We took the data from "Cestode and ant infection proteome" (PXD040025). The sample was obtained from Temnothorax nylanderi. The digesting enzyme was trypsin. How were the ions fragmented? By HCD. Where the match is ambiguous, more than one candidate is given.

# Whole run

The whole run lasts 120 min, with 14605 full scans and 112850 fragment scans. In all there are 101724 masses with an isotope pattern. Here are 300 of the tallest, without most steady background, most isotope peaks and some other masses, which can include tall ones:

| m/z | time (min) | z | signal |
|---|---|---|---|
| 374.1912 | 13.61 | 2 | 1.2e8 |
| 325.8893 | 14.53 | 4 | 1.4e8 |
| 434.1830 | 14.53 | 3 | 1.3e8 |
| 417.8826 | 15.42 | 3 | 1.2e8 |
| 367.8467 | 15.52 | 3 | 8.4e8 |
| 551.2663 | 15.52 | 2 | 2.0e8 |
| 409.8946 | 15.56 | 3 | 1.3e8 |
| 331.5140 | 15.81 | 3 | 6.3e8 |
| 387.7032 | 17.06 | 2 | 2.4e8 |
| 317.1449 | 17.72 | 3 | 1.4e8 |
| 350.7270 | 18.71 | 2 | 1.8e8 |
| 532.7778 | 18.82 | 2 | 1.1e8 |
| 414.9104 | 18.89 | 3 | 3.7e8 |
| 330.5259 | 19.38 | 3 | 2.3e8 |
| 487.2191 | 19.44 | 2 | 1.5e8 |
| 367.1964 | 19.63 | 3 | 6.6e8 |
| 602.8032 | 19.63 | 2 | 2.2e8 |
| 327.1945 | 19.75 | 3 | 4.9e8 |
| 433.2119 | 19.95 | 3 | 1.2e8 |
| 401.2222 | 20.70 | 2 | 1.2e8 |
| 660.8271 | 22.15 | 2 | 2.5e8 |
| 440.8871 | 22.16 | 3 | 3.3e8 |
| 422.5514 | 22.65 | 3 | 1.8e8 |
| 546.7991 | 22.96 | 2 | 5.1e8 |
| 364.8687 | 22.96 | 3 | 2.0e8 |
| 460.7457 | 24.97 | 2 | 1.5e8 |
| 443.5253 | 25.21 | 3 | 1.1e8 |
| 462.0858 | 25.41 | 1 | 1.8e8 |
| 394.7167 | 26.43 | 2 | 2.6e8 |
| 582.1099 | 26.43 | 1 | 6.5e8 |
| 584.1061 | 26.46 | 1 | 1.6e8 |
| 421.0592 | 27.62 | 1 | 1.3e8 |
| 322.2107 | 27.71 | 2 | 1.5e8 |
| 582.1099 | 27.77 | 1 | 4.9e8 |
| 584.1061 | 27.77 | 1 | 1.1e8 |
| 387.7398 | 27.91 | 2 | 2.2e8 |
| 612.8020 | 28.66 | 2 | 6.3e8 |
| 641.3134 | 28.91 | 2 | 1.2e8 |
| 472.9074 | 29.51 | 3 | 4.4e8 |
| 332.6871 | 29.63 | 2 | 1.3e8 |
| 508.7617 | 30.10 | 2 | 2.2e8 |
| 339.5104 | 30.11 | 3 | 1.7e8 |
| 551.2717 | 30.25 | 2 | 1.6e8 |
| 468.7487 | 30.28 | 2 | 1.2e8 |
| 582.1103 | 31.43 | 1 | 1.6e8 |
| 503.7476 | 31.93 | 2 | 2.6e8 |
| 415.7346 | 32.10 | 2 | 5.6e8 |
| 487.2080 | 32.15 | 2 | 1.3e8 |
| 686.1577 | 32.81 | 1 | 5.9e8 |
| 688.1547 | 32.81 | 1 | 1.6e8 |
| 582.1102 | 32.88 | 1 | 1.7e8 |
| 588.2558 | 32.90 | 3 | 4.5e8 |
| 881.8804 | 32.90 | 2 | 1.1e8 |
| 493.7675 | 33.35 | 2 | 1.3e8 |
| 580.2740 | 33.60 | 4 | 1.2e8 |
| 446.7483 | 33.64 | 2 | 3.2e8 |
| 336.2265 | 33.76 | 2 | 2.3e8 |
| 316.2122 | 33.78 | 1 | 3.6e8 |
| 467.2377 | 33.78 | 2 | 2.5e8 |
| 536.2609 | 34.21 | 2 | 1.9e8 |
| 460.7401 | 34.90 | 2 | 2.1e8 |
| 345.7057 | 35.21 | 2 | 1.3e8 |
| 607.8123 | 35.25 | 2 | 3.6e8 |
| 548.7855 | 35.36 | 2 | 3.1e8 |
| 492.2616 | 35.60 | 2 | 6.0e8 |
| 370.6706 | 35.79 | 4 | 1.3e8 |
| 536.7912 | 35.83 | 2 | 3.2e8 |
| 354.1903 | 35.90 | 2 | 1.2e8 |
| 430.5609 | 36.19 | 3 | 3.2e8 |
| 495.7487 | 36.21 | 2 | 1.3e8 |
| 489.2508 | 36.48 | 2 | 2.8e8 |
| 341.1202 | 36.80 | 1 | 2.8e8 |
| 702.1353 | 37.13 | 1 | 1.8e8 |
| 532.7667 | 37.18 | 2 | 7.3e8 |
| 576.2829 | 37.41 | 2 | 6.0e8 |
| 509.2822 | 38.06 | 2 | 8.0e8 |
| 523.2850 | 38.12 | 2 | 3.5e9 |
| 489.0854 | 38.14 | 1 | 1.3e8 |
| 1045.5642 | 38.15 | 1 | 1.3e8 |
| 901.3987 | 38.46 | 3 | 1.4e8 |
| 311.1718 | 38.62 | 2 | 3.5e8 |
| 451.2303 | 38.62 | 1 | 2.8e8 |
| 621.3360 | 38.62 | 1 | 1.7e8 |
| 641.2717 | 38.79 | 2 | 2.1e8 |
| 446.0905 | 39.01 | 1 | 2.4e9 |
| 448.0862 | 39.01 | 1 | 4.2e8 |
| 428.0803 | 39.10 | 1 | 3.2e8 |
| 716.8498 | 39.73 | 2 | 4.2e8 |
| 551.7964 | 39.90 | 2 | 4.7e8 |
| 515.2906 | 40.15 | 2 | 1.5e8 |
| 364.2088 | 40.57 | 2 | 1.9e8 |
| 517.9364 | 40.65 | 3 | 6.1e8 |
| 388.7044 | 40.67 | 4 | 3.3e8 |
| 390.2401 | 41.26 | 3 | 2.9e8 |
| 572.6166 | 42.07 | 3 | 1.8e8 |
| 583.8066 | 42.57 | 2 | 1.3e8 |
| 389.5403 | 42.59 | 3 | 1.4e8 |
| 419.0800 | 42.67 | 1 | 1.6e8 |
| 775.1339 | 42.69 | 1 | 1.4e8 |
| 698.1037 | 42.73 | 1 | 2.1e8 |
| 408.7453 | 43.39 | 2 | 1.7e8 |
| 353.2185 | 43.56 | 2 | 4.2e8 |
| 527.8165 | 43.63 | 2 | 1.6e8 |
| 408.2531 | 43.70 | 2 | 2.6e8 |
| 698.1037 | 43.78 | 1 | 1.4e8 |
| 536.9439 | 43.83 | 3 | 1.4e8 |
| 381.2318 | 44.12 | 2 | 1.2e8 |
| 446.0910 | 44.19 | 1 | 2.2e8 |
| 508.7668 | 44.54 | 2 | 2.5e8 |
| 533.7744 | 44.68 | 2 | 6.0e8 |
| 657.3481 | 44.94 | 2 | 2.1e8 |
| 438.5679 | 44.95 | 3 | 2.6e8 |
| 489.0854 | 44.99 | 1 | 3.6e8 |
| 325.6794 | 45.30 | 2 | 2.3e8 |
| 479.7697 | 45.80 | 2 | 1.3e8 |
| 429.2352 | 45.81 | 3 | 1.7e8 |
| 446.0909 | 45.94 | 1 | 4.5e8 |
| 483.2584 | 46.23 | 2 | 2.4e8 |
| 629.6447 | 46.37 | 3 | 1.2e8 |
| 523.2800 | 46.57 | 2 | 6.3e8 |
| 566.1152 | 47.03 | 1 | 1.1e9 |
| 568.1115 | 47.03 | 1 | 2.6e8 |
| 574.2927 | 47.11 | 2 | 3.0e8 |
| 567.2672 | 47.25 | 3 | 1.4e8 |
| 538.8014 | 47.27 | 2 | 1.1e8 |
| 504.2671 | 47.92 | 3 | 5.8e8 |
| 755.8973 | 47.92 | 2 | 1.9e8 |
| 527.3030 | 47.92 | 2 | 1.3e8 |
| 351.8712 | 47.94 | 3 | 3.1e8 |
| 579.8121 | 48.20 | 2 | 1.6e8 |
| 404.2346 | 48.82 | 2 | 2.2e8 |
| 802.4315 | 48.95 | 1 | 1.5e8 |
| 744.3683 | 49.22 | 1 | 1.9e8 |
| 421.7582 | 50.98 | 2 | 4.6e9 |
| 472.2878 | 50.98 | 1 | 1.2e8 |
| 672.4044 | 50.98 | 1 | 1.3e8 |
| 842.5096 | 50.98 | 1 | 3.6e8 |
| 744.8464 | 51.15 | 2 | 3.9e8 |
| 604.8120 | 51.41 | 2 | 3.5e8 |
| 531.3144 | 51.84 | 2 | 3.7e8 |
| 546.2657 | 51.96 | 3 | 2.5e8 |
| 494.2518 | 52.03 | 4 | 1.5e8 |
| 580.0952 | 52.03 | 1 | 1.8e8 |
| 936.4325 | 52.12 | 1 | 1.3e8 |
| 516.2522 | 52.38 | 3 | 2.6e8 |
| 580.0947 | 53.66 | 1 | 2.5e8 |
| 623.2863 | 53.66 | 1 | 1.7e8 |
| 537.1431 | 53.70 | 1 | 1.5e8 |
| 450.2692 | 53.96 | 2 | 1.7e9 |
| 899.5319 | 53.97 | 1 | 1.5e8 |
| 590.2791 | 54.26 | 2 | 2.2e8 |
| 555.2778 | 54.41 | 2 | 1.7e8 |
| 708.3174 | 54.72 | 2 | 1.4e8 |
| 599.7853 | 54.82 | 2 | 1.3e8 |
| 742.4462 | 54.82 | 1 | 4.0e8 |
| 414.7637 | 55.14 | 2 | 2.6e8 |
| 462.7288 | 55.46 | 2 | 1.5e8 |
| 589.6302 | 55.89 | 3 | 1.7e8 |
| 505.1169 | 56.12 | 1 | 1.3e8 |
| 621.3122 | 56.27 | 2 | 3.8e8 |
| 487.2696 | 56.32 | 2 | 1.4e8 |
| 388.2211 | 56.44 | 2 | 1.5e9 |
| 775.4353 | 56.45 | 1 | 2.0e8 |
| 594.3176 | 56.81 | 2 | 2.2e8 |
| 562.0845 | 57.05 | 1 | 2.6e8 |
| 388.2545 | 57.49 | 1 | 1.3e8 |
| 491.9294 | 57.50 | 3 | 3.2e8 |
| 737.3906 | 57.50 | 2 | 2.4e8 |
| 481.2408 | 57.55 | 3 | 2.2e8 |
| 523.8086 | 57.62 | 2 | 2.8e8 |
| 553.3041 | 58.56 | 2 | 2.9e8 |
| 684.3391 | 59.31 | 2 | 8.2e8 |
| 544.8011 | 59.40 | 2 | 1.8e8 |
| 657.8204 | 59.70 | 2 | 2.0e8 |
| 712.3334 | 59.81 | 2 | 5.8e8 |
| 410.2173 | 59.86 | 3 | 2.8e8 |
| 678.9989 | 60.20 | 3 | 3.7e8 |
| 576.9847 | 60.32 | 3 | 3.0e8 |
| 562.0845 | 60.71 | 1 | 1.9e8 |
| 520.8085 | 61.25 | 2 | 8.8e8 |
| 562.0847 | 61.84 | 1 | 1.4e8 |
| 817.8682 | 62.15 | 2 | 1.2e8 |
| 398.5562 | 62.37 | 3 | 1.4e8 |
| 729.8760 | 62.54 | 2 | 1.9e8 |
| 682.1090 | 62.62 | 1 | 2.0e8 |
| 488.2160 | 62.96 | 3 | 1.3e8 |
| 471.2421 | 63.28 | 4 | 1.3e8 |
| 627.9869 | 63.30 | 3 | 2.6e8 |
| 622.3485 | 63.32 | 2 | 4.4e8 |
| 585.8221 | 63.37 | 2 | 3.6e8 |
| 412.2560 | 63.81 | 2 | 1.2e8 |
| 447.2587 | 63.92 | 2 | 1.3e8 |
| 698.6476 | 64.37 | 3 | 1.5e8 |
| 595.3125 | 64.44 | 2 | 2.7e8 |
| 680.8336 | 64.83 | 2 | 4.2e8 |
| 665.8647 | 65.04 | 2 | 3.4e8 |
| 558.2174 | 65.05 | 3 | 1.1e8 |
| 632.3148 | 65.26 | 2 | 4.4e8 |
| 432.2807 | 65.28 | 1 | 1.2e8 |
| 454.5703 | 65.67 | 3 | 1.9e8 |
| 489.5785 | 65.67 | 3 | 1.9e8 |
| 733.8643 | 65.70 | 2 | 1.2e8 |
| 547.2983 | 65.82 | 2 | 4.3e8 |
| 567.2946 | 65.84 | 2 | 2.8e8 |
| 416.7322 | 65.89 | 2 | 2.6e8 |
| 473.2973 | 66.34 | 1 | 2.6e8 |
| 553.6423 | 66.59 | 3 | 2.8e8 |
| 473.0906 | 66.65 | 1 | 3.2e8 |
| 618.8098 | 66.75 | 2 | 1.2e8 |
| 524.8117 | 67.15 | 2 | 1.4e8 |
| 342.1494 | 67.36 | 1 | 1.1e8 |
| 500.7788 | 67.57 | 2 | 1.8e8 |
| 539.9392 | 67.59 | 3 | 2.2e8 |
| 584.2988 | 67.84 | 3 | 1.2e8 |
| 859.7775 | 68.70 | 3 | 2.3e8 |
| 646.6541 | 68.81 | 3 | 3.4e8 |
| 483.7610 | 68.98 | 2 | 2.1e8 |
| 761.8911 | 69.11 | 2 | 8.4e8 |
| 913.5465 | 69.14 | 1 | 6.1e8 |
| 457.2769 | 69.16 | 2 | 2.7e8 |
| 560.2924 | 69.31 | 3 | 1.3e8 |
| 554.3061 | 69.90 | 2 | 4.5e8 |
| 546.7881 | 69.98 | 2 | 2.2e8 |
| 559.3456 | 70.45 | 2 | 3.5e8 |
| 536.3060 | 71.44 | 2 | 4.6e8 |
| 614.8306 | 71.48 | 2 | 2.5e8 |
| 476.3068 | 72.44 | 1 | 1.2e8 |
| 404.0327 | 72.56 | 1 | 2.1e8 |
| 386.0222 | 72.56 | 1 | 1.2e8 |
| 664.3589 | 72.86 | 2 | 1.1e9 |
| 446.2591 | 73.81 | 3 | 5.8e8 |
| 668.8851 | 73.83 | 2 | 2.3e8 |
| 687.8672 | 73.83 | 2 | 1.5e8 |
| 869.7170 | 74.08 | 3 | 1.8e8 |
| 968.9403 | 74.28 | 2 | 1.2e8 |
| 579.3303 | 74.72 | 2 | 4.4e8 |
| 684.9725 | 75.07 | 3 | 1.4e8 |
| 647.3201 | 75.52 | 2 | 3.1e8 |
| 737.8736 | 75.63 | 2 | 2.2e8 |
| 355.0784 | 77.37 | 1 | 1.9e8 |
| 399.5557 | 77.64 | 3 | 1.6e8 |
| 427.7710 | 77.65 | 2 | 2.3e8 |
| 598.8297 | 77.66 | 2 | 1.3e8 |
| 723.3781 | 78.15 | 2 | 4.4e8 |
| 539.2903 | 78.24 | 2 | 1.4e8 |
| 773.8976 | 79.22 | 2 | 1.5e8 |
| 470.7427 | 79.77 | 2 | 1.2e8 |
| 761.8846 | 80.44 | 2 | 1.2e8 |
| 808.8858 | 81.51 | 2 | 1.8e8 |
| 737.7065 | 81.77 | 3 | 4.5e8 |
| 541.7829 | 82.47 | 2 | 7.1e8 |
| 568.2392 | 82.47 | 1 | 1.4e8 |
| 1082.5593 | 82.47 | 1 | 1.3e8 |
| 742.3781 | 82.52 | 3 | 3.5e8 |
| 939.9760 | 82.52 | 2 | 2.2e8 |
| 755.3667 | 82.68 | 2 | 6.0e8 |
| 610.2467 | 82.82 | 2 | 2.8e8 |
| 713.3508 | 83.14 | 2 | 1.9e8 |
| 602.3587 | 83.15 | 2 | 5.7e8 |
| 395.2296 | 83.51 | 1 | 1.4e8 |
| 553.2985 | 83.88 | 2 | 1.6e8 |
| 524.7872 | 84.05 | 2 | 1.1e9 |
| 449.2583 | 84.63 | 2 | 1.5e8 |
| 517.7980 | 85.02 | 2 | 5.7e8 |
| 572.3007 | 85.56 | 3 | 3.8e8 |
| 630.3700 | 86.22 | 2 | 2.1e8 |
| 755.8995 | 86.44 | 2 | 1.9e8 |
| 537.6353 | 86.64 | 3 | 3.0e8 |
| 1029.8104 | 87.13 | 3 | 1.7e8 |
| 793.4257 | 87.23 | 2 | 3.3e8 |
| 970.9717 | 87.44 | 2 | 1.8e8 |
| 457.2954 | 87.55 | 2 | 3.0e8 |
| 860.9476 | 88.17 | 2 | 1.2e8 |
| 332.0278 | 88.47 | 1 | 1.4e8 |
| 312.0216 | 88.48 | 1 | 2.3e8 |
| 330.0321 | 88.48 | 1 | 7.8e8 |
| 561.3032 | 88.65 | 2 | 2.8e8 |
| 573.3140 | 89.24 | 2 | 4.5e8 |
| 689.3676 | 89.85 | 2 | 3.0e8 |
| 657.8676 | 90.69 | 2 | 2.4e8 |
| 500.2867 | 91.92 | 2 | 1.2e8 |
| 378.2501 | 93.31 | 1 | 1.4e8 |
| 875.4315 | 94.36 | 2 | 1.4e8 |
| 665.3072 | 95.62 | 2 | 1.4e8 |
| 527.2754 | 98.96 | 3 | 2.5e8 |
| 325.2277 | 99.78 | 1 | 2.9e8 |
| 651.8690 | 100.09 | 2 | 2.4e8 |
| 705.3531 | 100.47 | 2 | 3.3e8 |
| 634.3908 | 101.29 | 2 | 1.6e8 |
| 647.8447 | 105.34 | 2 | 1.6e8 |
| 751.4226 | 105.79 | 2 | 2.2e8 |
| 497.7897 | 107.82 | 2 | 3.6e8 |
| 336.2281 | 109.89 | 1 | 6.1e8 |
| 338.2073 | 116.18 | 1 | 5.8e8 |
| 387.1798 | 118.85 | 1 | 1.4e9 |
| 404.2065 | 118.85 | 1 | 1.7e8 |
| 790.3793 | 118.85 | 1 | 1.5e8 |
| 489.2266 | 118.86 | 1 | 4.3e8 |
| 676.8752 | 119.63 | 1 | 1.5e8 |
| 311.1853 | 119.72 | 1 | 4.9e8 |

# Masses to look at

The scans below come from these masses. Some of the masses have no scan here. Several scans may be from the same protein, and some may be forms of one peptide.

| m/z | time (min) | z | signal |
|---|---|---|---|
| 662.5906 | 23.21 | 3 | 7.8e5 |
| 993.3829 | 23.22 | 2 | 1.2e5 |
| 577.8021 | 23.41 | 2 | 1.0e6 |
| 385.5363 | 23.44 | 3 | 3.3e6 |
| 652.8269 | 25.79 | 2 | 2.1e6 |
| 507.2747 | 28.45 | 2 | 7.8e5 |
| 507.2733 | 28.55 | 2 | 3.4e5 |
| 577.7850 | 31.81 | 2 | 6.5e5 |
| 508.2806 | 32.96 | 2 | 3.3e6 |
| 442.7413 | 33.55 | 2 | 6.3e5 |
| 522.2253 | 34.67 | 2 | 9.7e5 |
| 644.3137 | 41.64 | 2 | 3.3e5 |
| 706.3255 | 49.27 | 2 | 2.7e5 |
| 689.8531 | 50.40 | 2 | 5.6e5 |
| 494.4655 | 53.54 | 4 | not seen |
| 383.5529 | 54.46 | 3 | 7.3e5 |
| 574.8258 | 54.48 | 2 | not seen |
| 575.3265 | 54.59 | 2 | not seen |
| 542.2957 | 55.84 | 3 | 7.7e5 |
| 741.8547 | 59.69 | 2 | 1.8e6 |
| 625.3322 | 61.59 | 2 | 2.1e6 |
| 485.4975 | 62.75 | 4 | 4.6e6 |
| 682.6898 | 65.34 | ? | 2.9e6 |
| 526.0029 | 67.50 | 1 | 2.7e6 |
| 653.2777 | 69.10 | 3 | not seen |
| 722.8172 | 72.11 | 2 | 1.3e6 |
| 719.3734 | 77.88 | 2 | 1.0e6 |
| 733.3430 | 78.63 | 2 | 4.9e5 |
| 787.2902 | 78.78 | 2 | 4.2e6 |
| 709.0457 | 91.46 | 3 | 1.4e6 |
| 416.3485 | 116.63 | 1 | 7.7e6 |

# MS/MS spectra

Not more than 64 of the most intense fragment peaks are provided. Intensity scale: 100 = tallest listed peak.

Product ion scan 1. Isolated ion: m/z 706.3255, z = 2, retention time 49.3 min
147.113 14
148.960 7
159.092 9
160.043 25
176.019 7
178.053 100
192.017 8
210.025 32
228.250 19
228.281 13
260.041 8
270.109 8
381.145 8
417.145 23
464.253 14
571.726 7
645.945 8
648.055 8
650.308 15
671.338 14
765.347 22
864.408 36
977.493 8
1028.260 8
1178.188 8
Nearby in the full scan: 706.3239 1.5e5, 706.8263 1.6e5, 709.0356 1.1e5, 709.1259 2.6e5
Marked peaks:
- y1, 147.113
- b3-H2O, 270.109
- b4-H2O, 417.145
- y4, 464.253
- y6, 650.308
- y7, 765.347
- y8, 864.408
- y9, 977.493
Match: EGTM(ox)LVDGEGPYK
Certainty: 99%
Source protein: Basement membrane-specific heparan sulfate proteoglycan core protein-like isoform X2 (LOC112456807, A0A6J1PZK9, Temnothorax curvispinosus)

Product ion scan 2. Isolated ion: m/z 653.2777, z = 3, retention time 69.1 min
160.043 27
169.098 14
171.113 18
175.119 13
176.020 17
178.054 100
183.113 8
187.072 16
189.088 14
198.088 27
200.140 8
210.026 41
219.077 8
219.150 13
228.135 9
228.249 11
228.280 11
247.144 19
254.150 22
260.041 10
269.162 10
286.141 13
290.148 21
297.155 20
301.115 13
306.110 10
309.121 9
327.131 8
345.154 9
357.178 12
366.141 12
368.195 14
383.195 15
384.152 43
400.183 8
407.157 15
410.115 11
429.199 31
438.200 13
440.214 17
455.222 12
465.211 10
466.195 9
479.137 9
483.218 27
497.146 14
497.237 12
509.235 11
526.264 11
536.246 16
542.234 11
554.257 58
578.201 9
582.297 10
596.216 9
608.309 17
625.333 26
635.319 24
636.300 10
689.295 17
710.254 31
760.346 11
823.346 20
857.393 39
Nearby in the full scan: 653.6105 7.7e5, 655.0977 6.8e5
Marked peaks:
- y1, 175.119
- y2, 290.148
- y5^2, 345.154
- b3, 410.115
- y7^2, 429.199
- b4-H2O, 479.137
- b4, 497.146
- y4, 542.234
- b5-H2O, 578.201
- b5, 596.216
- y5, 689.295
- b6, 710.254
- y6, 760.346
- b7, 823.346
- y7, 857.393
Match: C(pyrocam)EHSVNIYDPAFHDDR
Certainty: 70%
Could also be: none of these (30%)
Source protein: Basement membrane-specific heparan sulfate proteoglycan core protein-like isoform X2 (LOC112456807, A0A6J1PZK9, Temnothorax curvispinosus), if the peptide is right

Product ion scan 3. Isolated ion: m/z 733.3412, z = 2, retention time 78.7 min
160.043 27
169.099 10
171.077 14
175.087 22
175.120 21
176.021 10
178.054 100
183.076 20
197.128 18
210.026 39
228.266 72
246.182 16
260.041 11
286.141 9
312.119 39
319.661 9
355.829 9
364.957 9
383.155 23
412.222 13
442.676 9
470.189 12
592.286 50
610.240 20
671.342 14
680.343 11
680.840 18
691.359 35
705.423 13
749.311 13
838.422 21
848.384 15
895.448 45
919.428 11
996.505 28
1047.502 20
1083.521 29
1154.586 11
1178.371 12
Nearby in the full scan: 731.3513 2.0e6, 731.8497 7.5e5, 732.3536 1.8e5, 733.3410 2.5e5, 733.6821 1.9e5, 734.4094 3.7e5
Marked peaks:
- y1, 175.120
- b2, 183.076
- b3, 312.119
- b4, 383.155
- b5, 470.189
- y5, 592.286
- b7-H2O, 610.240
- y6, 691.359
- y7, 838.422
- y8, 895.448
- y9, 996.505
- y10, 1083.521
Match: (pyro)-QAEASTGFVGC(cam)ISR
Certainty: 99%
Source protein: Basement membrane-specific heparan sulfate proteoglycan core protein-like isoform X2 (LOC112456807, A0A6J1PZK9, Temnothorax curvispinosus)

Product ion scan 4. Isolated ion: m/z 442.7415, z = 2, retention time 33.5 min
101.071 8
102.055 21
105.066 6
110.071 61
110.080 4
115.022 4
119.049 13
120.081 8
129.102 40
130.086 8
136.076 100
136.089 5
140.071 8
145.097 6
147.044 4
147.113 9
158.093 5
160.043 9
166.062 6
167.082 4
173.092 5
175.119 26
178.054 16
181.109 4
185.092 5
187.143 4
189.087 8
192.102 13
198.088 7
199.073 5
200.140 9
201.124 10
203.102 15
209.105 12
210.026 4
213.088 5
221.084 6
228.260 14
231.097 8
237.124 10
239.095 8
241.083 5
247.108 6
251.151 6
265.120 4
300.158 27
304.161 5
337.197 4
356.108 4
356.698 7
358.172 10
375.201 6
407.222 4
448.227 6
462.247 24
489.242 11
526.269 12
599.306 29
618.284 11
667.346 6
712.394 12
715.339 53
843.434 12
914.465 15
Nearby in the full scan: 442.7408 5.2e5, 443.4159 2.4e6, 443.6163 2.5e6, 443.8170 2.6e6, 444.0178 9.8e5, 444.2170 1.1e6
Marked peaks:
- imm. H, 110.071
- a2, 145.097
- y1-NH3, 158.093
- b2, 173.092
- y1, 175.119
- y4^2, 300.158
- y5^2, 356.698
- y6^2, 407.222
- y3, 462.247
- y4, 599.306
- y5, 712.394
Match: ATIHWTR
Certainty: 98%
Source protein: Basement membrane-specific heparan sulfate proteoglycan core protein-like isoform X2 (LOC112456807, A0A6J1PZK9, Temnothorax curvispinosus)

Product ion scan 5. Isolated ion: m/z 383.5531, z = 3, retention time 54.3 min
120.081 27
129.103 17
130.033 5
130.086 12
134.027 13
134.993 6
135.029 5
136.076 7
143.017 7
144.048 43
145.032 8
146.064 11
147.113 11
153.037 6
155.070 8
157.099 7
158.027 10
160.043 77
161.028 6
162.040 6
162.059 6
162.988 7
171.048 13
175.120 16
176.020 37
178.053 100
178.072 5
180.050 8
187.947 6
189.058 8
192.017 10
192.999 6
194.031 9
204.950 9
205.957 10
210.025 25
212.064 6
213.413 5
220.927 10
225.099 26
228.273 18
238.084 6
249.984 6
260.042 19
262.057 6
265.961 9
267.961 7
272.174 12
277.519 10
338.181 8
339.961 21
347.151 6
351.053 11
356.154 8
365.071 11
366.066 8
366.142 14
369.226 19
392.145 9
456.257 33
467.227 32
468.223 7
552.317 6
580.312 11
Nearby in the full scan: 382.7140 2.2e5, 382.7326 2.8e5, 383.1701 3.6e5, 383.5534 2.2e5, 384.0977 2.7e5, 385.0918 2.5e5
Marked peaks:
- y1, 175.120
- b2, 225.099
- y2, 272.174
- b3, 338.181
- y3, 369.226
- y4, 456.257
- b4, 467.227
- y5-NH3, 552.317
- b5, 580.312
Match: SHLEIISPPR
Certainty: 99%
Source protein: Basement membrane-specific heparan sulfate proteoglycan core protein-like isoform X2 (LOC112456807, A0A6J1PZK9, Temnothorax curvispinosus)

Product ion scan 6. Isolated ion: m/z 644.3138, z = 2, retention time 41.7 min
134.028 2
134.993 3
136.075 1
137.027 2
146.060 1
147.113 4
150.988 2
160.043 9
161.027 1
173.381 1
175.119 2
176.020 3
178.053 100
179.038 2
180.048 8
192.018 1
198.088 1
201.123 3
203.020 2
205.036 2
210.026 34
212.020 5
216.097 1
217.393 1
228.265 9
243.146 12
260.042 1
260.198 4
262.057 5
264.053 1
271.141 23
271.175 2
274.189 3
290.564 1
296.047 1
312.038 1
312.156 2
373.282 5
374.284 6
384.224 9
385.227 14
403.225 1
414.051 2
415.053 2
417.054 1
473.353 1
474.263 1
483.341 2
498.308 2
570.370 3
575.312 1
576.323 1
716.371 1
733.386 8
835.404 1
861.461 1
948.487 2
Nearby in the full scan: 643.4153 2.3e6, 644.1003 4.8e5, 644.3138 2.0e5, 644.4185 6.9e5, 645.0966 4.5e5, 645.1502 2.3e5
Marked peaks:
- y1, 175.119
- y2, 274.189
- a3, 312.156
- y3, 403.225
- y4, 474.263
- y5, 575.312
- y7-NH3, 716.371
- y7, 733.386
- y9, 948.487
Match: (pyro)-QEVSQGTTAEVR
Certainty: 90%
Source protein: Basement membrane-specific heparan sulfate proteoglycan core protein-like isoform X2 (LOC112456807, A0A6J1PZK9, Temnothorax curvispinosus)

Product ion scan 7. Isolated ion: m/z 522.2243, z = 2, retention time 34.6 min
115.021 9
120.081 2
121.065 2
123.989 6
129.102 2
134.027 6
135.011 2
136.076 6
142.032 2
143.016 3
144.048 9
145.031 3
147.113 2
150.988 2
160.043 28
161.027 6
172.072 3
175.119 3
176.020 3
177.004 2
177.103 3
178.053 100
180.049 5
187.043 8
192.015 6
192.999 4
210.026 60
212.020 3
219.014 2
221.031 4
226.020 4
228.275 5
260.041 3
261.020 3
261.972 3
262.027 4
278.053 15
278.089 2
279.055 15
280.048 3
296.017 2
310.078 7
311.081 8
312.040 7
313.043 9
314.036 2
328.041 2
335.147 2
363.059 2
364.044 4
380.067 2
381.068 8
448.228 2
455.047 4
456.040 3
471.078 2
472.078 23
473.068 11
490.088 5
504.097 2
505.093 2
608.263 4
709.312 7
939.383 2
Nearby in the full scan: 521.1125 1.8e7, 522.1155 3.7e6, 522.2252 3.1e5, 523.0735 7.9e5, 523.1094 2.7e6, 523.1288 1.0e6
Marked peaks:
- imm. Y, 136.076
- b2, 172.072
- y1, 175.119
- y2, 335.147
- y3, 448.228
- y4, 608.263
- y5, 709.312
Match: NGYTC(cam)LC(cam)R
Certainty: 90%
Source protein: Basement membrane-specific heparan sulfate proteoglycan core protein-like isoform X2 (LOC112456807, A0A6J1PZK9, Temnothorax curvispinosus)

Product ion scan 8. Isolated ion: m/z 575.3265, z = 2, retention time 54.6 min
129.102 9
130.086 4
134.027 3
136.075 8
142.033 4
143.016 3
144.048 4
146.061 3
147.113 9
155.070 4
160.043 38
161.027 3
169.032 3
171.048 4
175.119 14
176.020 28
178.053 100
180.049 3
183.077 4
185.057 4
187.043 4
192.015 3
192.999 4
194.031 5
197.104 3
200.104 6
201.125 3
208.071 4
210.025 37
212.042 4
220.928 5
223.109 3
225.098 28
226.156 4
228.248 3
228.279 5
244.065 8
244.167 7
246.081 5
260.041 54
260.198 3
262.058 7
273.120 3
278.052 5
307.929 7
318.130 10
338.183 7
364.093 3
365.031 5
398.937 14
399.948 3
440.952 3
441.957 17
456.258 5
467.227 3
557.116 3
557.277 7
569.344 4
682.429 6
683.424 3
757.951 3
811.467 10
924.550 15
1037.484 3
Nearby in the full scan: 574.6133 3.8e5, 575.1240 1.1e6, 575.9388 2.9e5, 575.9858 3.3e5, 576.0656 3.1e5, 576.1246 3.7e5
Marked peaks:
- y1, 175.119
- a2, 197.104
- b2, 225.098
- b3, 338.183
- y4, 456.258
- b4, 467.227
- y5, 569.344
- y6, 682.429
- y7, 811.467
- y8, 924.550
Match: SHLEIISPPR at M+1
Certainty: 99%
Source protein: Basement membrane-specific heparan sulfate proteoglycan core protein-like isoform X2 (LOC112456807, A0A6J1PZK9, Temnothorax curvispinosus)

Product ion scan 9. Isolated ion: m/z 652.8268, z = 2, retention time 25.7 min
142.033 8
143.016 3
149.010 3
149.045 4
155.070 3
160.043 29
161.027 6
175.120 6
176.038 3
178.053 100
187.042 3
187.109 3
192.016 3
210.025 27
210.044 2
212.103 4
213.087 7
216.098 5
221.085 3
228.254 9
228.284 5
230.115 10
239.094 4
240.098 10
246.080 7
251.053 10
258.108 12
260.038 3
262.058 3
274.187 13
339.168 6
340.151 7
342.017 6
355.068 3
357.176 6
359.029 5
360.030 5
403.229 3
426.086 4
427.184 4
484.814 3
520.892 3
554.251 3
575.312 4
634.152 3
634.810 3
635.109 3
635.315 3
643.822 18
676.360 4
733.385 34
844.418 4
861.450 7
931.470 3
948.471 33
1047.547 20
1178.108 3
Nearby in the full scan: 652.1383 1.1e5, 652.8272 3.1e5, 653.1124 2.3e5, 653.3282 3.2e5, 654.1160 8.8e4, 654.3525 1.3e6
Against scan 6, the neutral mass is about 17.03 Da heavier. Recurring here: scan 6's y1, y2, y3, y5, y7 and y9.
Marked peaks:
- y1, 175.120
- VS internal, 187.109
- SQ internal, 216.098
- a2, 230.115
- b2-H2O, 240.098
- b2, 258.108
- y2, 274.187
- b3-H2O, 339.168
- b3-NH3, 340.151
- b3, 357.176
- y3, 403.229
- b4-NH3, 427.184
- b5-H2O, 554.251
- y5, 575.312
- precursor-H2O^2, 643.822
- y6, 676.360
- y7, 733.385
- y8-NH3, 844.418
- y8, 861.450
- y9, 948.471
- y10, 1047.547
Match: QEVSQGTTAEVR
Certainty: 99%
Source protein: Basement membrane-specific heparan sulfate proteoglycan core protein-like isoform X2 (LOC112456807, A0A6J1PZK9, Temnothorax curvispinosus)

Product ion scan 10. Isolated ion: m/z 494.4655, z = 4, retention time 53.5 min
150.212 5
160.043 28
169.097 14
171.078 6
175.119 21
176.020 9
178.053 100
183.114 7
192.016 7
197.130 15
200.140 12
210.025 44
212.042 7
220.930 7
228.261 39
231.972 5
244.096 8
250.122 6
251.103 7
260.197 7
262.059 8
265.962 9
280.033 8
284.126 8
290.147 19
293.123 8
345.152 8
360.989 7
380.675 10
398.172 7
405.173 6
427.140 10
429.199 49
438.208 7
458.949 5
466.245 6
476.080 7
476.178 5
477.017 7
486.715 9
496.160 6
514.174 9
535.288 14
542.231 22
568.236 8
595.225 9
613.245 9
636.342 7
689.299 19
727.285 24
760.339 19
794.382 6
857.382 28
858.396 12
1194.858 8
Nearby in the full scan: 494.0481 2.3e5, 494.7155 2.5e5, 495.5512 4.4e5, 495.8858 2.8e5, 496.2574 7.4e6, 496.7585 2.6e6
Marked peaks:
- y1, 175.119
- DPA internal, 284.126
- y2, 290.147
- y5^2, 345.152
- y6^2, 380.675
- y3, 405.173
- b3, 427.140
- y7^2, 429.199
- HSVN internal, 438.208
- y8^2, 486.715
- b4-H2O, 496.160
- b4, 514.174
- y4, 542.231
- y9^2, 568.236
- b5-H2O, 595.225
- b5, 613.245
- y5, 689.299
- b6, 727.285
- y6, 760.339
- y7, 857.382
Match: C(cam)EHSVNIYDPAFHDDR
Certainty: 99%
Source protein: Basement membrane-specific heparan sulfate proteoglycan core protein-like isoform X2 (LOC112456807, A0A6J1PZK9, Temnothorax curvispinosus)

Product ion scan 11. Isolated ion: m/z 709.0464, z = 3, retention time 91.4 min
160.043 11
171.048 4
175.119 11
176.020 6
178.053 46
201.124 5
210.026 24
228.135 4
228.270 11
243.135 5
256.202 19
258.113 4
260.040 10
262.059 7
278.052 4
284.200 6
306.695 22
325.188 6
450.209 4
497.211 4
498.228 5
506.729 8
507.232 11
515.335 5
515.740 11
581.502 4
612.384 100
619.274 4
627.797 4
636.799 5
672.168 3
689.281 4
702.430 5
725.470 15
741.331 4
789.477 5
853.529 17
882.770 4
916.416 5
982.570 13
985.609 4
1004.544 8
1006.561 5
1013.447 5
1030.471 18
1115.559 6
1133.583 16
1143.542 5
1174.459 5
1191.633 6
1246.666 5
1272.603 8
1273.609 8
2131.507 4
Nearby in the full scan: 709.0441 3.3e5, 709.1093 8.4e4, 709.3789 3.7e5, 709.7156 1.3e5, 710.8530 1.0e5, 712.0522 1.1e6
Marked peaks:
- y1, 175.119
- NI internal, 228.135
- IE internal, 243.135
- GLL internal, 284.200
- y6^2, 306.695
- LPGG internal, 325.188
- b8-NH3^2, 450.209
- b4-NH3, 497.211
- b9-H2O^2, 506.729
- b9-NH3^2, 507.232
- y5, 515.335
- b9^2, 515.740
- y6, 612.384
- b11-H2O^2, 627.797
- b11^2, 636.799
- y7, 725.470
- b6-NH3, 741.331
- y8, 853.529
- b8, 916.416
- y9, 982.570
- b9-NH3, 1013.447
- b9, 1030.471
- a10, 1115.559
- b10, 1143.542
- b11, 1272.603
- b11+i, 1273.609
Match: QDNRPFASNIEQLPGGLLR
Certainty: 90%
Source protein: Basement membrane-specific heparan sulfate proteoglycan core protein-like isoform X2 (LOC112456807, A0A6J1PZK9, Temnothorax curvispinosus)

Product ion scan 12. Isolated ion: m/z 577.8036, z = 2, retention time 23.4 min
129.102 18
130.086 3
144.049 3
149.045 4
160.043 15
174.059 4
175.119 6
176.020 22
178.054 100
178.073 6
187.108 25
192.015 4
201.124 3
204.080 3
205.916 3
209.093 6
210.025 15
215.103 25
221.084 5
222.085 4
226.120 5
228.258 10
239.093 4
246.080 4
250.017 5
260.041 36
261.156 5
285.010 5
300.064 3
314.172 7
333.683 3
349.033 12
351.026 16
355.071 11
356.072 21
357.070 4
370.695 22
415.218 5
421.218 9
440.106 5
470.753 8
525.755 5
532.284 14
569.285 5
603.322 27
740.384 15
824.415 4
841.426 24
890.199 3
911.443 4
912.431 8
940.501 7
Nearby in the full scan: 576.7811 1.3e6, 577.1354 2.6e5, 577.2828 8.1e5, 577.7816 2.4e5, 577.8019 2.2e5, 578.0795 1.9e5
Marked peaks:
- y1, 175.119
- a2, 187.108
- b2, 215.103
- b3, 314.172
- y7^2, 370.695
- b4, 415.218
- y8^2, 421.218
- y9^2, 470.753
- y5, 532.284
- precursor-NH3^2, 569.285
- y6, 603.322
- y7, 740.384
- y8, 841.426
- y9, 940.501
Match: DVVTHAGNSVR
Certainty: 90%
Source protein: Basement membrane-specific heparan sulfate proteoglycan core protein-like isoform X2 (LOC112456807, A0A6J1PZK9, Temnothorax curvispinosus)

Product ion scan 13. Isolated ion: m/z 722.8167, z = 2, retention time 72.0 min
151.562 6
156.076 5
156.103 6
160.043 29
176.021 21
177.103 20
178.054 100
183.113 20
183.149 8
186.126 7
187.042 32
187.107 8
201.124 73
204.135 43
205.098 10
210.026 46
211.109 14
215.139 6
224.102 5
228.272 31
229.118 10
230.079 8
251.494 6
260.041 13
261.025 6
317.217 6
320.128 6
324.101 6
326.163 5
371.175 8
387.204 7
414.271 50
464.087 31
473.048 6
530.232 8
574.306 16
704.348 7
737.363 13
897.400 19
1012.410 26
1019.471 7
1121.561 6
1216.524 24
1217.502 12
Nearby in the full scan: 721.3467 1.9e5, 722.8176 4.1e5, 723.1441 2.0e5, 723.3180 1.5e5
Marked peaks:
- y2-H2O, 186.126
- y2-NH3, 187.107
- a2, 201.124
- y2, 204.135
- b2-H2O, 211.109
- b2, 229.118
- y3, 317.217
- C(cam)PI internal, 371.175
- y4, 414.271
- b5-H2O, 530.232
- y5, 574.306
- y6, 737.363
- y7, 897.400
- y8, 1012.410
- y10, 1216.524
Match: EVGFDC(cam)YC(cam)PIGK
Certainty: 99%
Source protein: Basement membrane-specific heparan sulfate proteoglycan core protein-like isoform X2 (LOC112456807, A0A6J1PZK9, Temnothorax curvispinosus)

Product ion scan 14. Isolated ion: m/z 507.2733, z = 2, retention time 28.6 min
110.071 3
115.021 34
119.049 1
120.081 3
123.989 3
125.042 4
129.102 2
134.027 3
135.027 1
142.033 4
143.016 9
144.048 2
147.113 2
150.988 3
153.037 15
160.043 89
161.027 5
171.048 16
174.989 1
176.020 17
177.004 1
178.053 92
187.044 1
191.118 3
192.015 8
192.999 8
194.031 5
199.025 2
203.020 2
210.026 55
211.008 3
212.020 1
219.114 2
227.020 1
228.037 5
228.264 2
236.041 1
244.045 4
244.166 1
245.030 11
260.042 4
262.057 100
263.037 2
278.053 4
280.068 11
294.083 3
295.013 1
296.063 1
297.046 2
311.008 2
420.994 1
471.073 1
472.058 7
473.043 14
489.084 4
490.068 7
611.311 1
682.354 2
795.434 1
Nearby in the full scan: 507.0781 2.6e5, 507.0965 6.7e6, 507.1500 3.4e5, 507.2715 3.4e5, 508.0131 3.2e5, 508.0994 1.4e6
Marked peaks:
- imm. H, 110.071
- imm. F, 120.081
- y1-H2O, 129.102
- y1, 147.113
- a2, 191.118
- b2, 219.114
- y2, 244.166
- y5, 611.311
- y6, 682.354
- y7, 795.434
Match: AFIAHETPK
Certainty: 90%
Source protein: Basement membrane-specific heparan sulfate proteoglycan core protein-like isoform X2 (LOC112456807, A0A6J1PZK9, Temnothorax curvispinosus)

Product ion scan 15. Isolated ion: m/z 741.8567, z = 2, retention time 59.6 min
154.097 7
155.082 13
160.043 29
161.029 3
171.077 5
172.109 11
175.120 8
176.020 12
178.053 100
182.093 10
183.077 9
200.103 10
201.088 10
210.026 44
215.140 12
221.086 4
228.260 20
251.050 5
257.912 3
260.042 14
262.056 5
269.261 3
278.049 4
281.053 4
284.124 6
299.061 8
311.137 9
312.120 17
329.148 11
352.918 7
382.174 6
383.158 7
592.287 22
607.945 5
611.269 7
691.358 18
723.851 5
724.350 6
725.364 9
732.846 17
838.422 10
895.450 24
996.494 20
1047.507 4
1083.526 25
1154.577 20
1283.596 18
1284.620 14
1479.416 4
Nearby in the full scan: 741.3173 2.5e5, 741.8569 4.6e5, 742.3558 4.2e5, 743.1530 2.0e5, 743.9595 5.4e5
Compared with scan 3, this peptide measures about 17.03 Da heavier. The peaks in common include scan 3's y1, y5, y6, y7, y8, y9 and y10. Moved by the same mass: that scan's b2 to 200.103, b3 to 329.148.
Marked peaks:
- a2, 172.109
- y1, 175.120
- b2-H2O, 182.093
- b2-NH3, 183.077
- b2, 200.103
- AE internal, 201.088
- b3-H2O, 311.137
- b3-NH3, 312.120
- b3, 329.148
- b4-H2O, 382.174
- b4-NH3, 383.158
- y5, 592.287
- y6, 691.358
- precursor-H2O^2, 732.846
- y7, 838.422
- y8, 895.450
- y9, 996.494
- y10, 1083.526
- y11, 1154.577
- y12, 1283.596
Match: QAEASTGFVGC(cam)ISR
Certainty: 99%
Source protein: Basement membrane-specific heparan sulfate proteoglycan core protein-like isoform X2 (LOC112456807, A0A6J1PZK9, Temnothorax curvispinosus)

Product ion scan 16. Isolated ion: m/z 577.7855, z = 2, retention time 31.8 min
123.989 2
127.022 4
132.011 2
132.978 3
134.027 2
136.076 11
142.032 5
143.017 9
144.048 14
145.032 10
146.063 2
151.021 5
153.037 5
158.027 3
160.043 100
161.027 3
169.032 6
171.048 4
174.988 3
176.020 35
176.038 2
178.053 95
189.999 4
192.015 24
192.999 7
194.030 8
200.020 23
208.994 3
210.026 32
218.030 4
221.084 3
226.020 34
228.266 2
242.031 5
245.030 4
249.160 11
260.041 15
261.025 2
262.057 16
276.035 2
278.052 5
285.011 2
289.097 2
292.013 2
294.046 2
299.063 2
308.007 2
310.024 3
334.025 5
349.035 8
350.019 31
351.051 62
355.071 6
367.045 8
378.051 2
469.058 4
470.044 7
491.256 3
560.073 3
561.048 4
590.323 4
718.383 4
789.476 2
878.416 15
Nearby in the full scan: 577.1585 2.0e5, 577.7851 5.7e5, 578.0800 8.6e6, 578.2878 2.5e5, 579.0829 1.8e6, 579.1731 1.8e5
Marked peaks:
- imm. Y, 136.076
- a2, 249.160
- y4, 491.256
- y5, 590.323
- y6, 718.383
- y7, 878.416
Match: YIC(cam)QVQTSR
Certainty: 90%
Source protein: Basement membrane-specific heparan sulfate proteoglycan core protein-like isoform X2 (LOC112456807, A0A6J1PZK9, Temnothorax curvispinosus)

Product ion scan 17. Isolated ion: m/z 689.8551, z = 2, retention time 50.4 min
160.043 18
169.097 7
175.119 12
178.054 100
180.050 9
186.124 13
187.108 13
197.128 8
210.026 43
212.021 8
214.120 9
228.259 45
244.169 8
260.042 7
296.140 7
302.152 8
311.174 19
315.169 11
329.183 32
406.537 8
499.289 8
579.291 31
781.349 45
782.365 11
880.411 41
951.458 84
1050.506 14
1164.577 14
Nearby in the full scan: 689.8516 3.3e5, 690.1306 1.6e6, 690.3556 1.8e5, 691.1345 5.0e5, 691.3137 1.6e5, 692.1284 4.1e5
Marked peaks:
- VS-H2O internal, 169.097
- y1, 175.119
- NV-CO internal, 186.124
- VS internal, 187.108
- b2-H2O, 197.128
- NV internal, 214.120
- b3-H2O, 311.174
- TNV internal, 315.169
- b3, 329.183
- b5, 499.289
- y5, 579.291
- y7, 781.349
- y8, 880.411
- y9, 951.458
- y11, 1164.577
Match: LTNVAVSDSGPYR
Certainty: 99%
Source protein: Basement membrane-specific heparan sulfate proteoglycan core protein-like isoform X2 (LOC112456807, A0A6J1PZK9, Temnothorax curvispinosus)

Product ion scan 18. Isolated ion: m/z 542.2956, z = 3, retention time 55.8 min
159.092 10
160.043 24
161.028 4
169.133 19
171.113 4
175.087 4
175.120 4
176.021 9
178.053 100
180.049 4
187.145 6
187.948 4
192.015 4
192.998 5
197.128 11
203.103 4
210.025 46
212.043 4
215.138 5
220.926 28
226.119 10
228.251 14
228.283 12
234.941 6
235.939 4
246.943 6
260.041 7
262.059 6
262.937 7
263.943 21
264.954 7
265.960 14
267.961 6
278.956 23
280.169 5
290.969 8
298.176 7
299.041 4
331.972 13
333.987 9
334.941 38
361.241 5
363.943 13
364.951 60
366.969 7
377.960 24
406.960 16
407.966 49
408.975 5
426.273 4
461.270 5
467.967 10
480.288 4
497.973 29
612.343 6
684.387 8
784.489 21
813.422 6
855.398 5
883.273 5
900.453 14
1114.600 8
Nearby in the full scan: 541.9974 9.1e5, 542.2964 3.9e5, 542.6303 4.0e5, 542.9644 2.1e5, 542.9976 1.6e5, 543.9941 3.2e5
Marked peaks:
- imm. W, 159.092
- y3, 361.241
- y4-H2O, 480.288
- b6, 612.343
- y5, 684.387
- y6, 813.422
- y7, 900.453
- y9, 1114.600
Match: ADKPVTLSEWHTIK
Certainty: 75%
Could also be: none of these (25%)
Source protein: Basement membrane-specific heparan sulfate proteoglycan core protein-like isoform X2 (LOC112456807, A0A6J1PZK9, Temnothorax curvispinosus), if the peptide is right

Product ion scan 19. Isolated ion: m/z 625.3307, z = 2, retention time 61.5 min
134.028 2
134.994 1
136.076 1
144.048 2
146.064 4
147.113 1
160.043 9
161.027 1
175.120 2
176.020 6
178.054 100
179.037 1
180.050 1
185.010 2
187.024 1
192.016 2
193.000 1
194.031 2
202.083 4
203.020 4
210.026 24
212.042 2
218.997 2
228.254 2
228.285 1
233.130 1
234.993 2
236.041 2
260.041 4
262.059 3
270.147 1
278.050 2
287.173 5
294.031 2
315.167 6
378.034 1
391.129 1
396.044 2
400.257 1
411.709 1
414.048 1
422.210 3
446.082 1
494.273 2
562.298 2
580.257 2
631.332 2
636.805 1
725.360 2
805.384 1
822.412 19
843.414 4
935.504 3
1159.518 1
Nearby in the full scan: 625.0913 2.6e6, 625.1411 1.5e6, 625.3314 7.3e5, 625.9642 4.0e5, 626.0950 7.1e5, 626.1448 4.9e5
Marked peaks:
- imm. Y, 136.076
- y1, 175.120
- b3, 202.083
- a4, 287.173
- b4, 315.167
- y7^2, 411.709
- y5, 562.298
- y6, 725.360
- y7-NH3, 805.384
- y7, 822.412
- y8, 935.504
Match: SGGLLPYTASQR
Certainty: 99%
Source protein: Basement membrane-specific heparan sulfate proteoglycan core protein-like isoform X2 (LOC112456807, A0A6J1PZK9, Temnothorax curvispinosus)

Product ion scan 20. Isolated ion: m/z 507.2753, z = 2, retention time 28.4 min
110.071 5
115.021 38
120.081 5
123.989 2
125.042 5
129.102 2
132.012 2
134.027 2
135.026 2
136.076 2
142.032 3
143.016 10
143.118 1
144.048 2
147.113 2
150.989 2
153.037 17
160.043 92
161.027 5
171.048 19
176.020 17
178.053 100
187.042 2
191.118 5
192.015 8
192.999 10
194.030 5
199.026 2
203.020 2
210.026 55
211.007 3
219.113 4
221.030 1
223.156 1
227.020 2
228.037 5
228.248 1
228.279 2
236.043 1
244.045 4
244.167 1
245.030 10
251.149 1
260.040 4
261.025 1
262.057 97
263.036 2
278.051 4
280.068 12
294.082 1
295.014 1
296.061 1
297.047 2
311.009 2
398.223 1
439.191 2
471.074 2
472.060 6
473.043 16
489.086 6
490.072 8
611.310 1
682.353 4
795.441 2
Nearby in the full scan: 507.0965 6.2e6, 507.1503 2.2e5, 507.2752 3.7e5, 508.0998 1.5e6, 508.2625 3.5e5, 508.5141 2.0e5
The same precursor as scan 14 and at about the same time. The peaks in common include that scan's b2, y1, y2, y5, y6 and y7.
Marked peaks:
- imm. H, 110.071
- imm. F, 120.081
- y1-H2O, 129.102
- y1, 147.113
- a2, 191.118
- b2, 219.113
- y2, 244.167
- y7^2, 398.223
- y5, 611.310
- y6, 682.353
- y7, 795.441
Match: AFIAHETPK
Certainty: 90%
Source protein: Basement membrane-specific heparan sulfate proteoglycan core protein-like isoform X2 (LOC112456807, A0A6J1PZK9, Temnothorax curvispinosus)

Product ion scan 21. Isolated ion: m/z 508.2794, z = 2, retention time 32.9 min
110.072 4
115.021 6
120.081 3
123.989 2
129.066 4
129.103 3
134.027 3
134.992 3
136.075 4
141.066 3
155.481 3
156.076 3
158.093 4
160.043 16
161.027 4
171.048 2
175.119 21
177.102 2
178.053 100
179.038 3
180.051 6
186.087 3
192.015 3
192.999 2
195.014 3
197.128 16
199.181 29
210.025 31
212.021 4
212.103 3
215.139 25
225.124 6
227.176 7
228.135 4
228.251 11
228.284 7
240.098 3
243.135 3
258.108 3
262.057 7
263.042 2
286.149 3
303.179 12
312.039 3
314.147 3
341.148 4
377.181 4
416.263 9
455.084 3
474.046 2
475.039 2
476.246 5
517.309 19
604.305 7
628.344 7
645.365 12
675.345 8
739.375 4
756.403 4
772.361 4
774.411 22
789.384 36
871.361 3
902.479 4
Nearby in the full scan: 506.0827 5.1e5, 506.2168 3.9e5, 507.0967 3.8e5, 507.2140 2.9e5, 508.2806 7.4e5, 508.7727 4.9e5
Marked peaks:
- y1-NH3, 158.093
- y1, 175.119
- a2, 199.181
- b2, 227.176
- NAQ internal, 314.147
- y3, 377.181
- y4, 476.246
- y5, 604.305
- y6, 675.345
- y7-NH3, 772.361
- y7, 789.384
- y8, 902.479
Match: IINAQVSDR
Certainty: 99%
Source protein: Basement membrane-specific heparan sulfate proteoglycan core protein-like isoform X2 (LOC112456807, A0A6J1PZK9, Temnothorax curvispinosus)

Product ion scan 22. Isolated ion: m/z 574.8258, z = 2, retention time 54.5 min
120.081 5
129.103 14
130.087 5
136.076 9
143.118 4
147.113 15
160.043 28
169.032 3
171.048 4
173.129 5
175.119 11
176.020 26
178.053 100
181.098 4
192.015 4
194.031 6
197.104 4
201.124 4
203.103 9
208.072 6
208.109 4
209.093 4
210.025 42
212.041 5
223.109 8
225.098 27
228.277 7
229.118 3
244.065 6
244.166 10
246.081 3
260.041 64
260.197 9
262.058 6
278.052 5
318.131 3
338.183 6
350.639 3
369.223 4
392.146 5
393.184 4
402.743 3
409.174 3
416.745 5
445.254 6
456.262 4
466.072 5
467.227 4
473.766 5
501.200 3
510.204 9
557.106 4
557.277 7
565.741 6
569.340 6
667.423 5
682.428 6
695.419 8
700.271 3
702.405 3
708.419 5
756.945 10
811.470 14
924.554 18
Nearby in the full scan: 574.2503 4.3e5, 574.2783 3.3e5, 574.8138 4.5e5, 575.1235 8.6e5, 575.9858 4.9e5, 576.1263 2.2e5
Same neutral mass as scan 5, in a different charge state and at about the same time. The peaks in common include that scan's b2, b3, b4, y1, y3 and y4.
Marked peaks:
- y1, 175.119
- a2, 197.104
- b2, 225.098
- b3, 338.183
- y3, 369.223
- y4, 456.262
- b4, 467.227
- y5, 569.340
- y6, 682.428
- y7, 811.470
- y8, 924.554
Match: SHLEIISPPR
Certainty: 99%
Source protein: Basement membrane-specific heparan sulfate proteoglycan core protein-like isoform X2 (LOC112456807, A0A6J1PZK9, Temnothorax curvispinosus)

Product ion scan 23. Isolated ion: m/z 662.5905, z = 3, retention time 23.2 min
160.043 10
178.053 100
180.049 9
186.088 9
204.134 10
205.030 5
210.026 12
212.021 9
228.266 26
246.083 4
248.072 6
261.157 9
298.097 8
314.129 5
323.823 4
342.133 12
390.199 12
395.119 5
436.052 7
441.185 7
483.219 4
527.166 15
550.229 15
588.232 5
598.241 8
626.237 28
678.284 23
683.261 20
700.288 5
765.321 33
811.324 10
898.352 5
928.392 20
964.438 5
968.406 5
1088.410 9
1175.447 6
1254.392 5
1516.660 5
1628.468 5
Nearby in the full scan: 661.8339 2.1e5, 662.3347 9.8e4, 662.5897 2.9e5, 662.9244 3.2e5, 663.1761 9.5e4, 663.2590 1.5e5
Marked peaks:
- GQ internal, 186.088
- y2, 204.134
- SC(cam) internal, 248.072
- b2, 298.097
- b6^2, 342.133
- y4, 390.199
- b3-H2O, 395.119
- b4, 527.166
- y5, 550.229
- y11^2, 588.232
- a5, 598.241
- b5, 626.237
- y7, 678.284
- b6, 683.261
- y8, 765.321
- b7, 811.324
- b8, 898.352
- y9, 928.392
- y10, 1088.410
- y11, 1175.447
Match: HC(cam)DNVGQSC(cam)YSGAC(cam)GEGK
Certainty: 99%
Source protein: Basement membrane-specific heparan sulfate proteoglycan core protein-like isoform X2 (LOC112456807, A0A6J1PZK9, Temnothorax curvispinosus)

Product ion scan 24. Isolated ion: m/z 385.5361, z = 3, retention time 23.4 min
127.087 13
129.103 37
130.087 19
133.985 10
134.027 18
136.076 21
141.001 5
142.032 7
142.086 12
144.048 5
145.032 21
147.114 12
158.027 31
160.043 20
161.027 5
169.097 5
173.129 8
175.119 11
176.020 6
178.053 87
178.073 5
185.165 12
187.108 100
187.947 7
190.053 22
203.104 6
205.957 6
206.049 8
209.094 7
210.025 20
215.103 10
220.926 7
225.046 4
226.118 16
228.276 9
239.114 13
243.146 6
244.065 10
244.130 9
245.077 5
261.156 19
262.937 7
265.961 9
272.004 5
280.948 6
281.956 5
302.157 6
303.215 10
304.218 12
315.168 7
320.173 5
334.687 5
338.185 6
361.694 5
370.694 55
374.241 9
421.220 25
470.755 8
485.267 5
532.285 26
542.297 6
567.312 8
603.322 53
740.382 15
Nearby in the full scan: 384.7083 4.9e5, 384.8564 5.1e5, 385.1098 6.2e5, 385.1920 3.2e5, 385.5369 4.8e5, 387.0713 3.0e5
Same neutral mass as scan 12, at another charge and at about the same time. Shared peaks include scan 12's b2, y1, y5, y6, y7, y7^2, y8^2 and y9^2.
Marked peaks:
- y1, 175.119
- a2, 187.108
- b2, 215.103
- VTH-H2O internal, 320.173
- VTH internal, 338.185
- y7-H2O^2, 361.694
- y7^2, 370.694
- y8^2, 421.220
- y9^2, 470.755
- y5, 532.285
- y6, 603.322
- y7, 740.382
Match: DVVTHAGNSVR
Certainty: 99%
Source protein: Basement membrane-specific heparan sulfate proteoglycan core protein-like isoform X2 (LOC112456807, A0A6J1PZK9, Temnothorax curvispinosus)

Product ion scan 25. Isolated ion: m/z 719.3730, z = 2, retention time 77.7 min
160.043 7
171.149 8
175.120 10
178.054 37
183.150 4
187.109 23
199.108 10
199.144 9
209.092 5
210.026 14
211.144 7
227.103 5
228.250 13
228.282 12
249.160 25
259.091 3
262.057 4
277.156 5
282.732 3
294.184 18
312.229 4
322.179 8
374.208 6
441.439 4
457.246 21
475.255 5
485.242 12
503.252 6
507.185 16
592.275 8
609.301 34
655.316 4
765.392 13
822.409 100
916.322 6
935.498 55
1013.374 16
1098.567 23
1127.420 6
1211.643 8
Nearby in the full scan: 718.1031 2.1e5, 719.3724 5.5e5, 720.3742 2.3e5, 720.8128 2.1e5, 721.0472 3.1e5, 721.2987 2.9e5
Marked peaks:
- y1, 175.120
- PL-CO internal, 183.150
- a2, 199.108
- b2-H2O, 209.092
- PL internal, 211.144
- b2, 227.103
- LY-CO internal, 249.160
- LY internal, 277.156
- b3-H2O, 322.179
- PLY internal, 374.208
- a4, 475.255
- b4-H2O, 485.242
- b4, 503.252
- y5-NH3, 592.275
- y5, 609.301
- y7, 765.392
- y8, 822.409
- y9, 935.498
- y10, 1098.567
- y11, 1211.643
Match: EPLYIGGVPSYSR
Certainty: 99%
Source protein: Basement membrane-specific heparan sulfate proteoglycan core protein-like isoform X2 (LOC112456807, A0A6J1PZK9, Temnothorax curvispinosus)

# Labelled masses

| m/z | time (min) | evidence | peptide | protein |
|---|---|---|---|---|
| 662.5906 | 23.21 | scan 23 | HC(cam)DNVGQSC(cam)YSGAC(cam)GEGK | Basement membrane-specific heparan sulfate proteoglycan core protein-like isoform X2 (A0A6J1PZK9) |
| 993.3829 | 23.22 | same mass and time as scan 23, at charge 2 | HC(cam)DNVGQSC(cam)YSGAC(cam)GEGK | Basement membrane-specific heparan sulfate proteoglycan core protein-like isoform X2 (A0A6J1PZK9) |
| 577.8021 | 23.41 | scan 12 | DVVTHAGNSVR | Basement membrane-specific heparan sulfate proteoglycan core protein-like isoform X2 (A0A6J1PZK9) |
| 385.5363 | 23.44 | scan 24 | DVVTHAGNSVR | Basement membrane-specific heparan sulfate proteoglycan core protein-like isoform X2 (A0A6J1PZK9) |
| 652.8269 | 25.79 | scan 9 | QEVSQGTTAEVR | Basement membrane-specific heparan sulfate proteoglycan core protein-like isoform X2 (A0A6J1PZK9) |
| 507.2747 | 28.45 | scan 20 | AFIAHETPK | Basement membrane-specific heparan sulfate proteoglycan core protein-like isoform X2 (A0A6J1PZK9) |
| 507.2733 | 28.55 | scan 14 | AFIAHETPK | Basement membrane-specific heparan sulfate proteoglycan core protein-like isoform X2 (A0A6J1PZK9) |
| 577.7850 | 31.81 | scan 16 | YIC(cam)QVQTSR | Basement membrane-specific heparan sulfate proteoglycan core protein-like isoform X2 (A0A6J1PZK9) |
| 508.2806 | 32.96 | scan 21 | IINAQVSDR | Basement membrane-specific heparan sulfate proteoglycan core protein-like isoform X2 (A0A6J1PZK9) |
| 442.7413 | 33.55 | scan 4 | ATIHWTR | Basement membrane-specific heparan sulfate proteoglycan core protein-like isoform X2 (A0A6J1PZK9) |
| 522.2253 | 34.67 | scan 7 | NGYTC(cam)LC(cam)R | Basement membrane-specific heparan sulfate proteoglycan core protein-like isoform X2 (A0A6J1PZK9) |
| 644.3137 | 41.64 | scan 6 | (pyro)-QEVSQGTTAEVR | Basement membrane-specific heparan sulfate proteoglycan core protein-like isoform X2 (A0A6J1PZK9) |
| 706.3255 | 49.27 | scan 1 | EGTM(ox)LVDGEGPYK | Basement membrane-specific heparan sulfate proteoglycan core protein-like isoform X2 (A0A6J1PZK9) |
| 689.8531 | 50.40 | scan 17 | LTNVAVSDSGPYR | Basement membrane-specific heparan sulfate proteoglycan core protein-like isoform X2 (A0A6J1PZK9) |
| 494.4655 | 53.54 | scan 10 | C(cam)EHSVNIYDPAFHDDR | Basement membrane-specific heparan sulfate proteoglycan core protein-like isoform X2 (A0A6J1PZK9) |
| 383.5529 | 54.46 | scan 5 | SHLEIISPPR | Basement membrane-specific heparan sulfate proteoglycan core protein-like isoform X2 (A0A6J1PZK9) |
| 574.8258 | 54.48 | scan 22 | SHLEIISPPR | Basement membrane-specific heparan sulfate proteoglycan core protein-like isoform X2 (A0A6J1PZK9) |
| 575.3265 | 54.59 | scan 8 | SHLEIISPPR at M+1 | Basement membrane-specific heparan sulfate proteoglycan core protein-like isoform X2 (A0A6J1PZK9) |
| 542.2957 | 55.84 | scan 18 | ADKPVTLSEWHTIK (uncertain) | Basement membrane-specific heparan sulfate proteoglycan core protein-like isoform X2 (A0A6J1PZK9), if the peptide is right |
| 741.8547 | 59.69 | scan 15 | QAEASTGFVGC(cam)ISR | Basement membrane-specific heparan sulfate proteoglycan core protein-like isoform X2 (A0A6J1PZK9) |
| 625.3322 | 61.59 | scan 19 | SGGLLPYTASQR | Basement membrane-specific heparan sulfate proteoglycan core protein-like isoform X2 (A0A6J1PZK9) |
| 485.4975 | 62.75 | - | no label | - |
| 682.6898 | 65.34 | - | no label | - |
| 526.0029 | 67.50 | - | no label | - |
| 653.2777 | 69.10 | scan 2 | C(pyrocam)EHSVNIYDPAFHDDR (uncertain) | Basement membrane-specific heparan sulfate proteoglycan core protein-like isoform X2 (A0A6J1PZK9), if the peptide is right |
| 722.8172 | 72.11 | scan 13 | EVGFDC(cam)YC(cam)PIGK | Basement membrane-specific heparan sulfate proteoglycan core protein-like isoform X2 (A0A6J1PZK9) |
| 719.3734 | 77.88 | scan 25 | EPLYIGGVPSYSR | Basement membrane-specific heparan sulfate proteoglycan core protein-like isoform X2 (A0A6J1PZK9) |
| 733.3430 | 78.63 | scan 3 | (pyro)-QAEASTGFVGC(cam)ISR | Basement membrane-specific heparan sulfate proteoglycan core protein-like isoform X2 (A0A6J1PZK9) |
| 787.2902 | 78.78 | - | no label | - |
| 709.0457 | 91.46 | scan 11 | QDNRPFASNIEQLPGGLLR | Basement membrane-specific heparan sulfate proteoglycan core protein-like isoform X2 (A0A6J1PZK9) |
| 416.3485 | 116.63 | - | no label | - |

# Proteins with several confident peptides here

- Scans 1, 3, 4, 5, 6, 7, 8, 9, 10, 11, 12, 13, 14, 15, 16, 17, 19, 20, 21, 22, 23, 24 and 25: 17 peptides of Basement membrane-specific heparan sulfate proteoglycan core protein-like isoform X2 (LOC112456807, A0A6J1PZK9, Temnothorax curvispinosus). These scans cover residues 3885-3896, 3949-3960, 3993-4001, 4067-4085, 4329-4338, 4436-4446, 4455-4461, 4490-4498, 4569-4581, 4786-4798, 4812-4824, 4828-4841, 4885-4892, 4899-4916, 4921-4932 and 4937-4961 of its 4965 residues. Scans 2 and 18 may belong here too.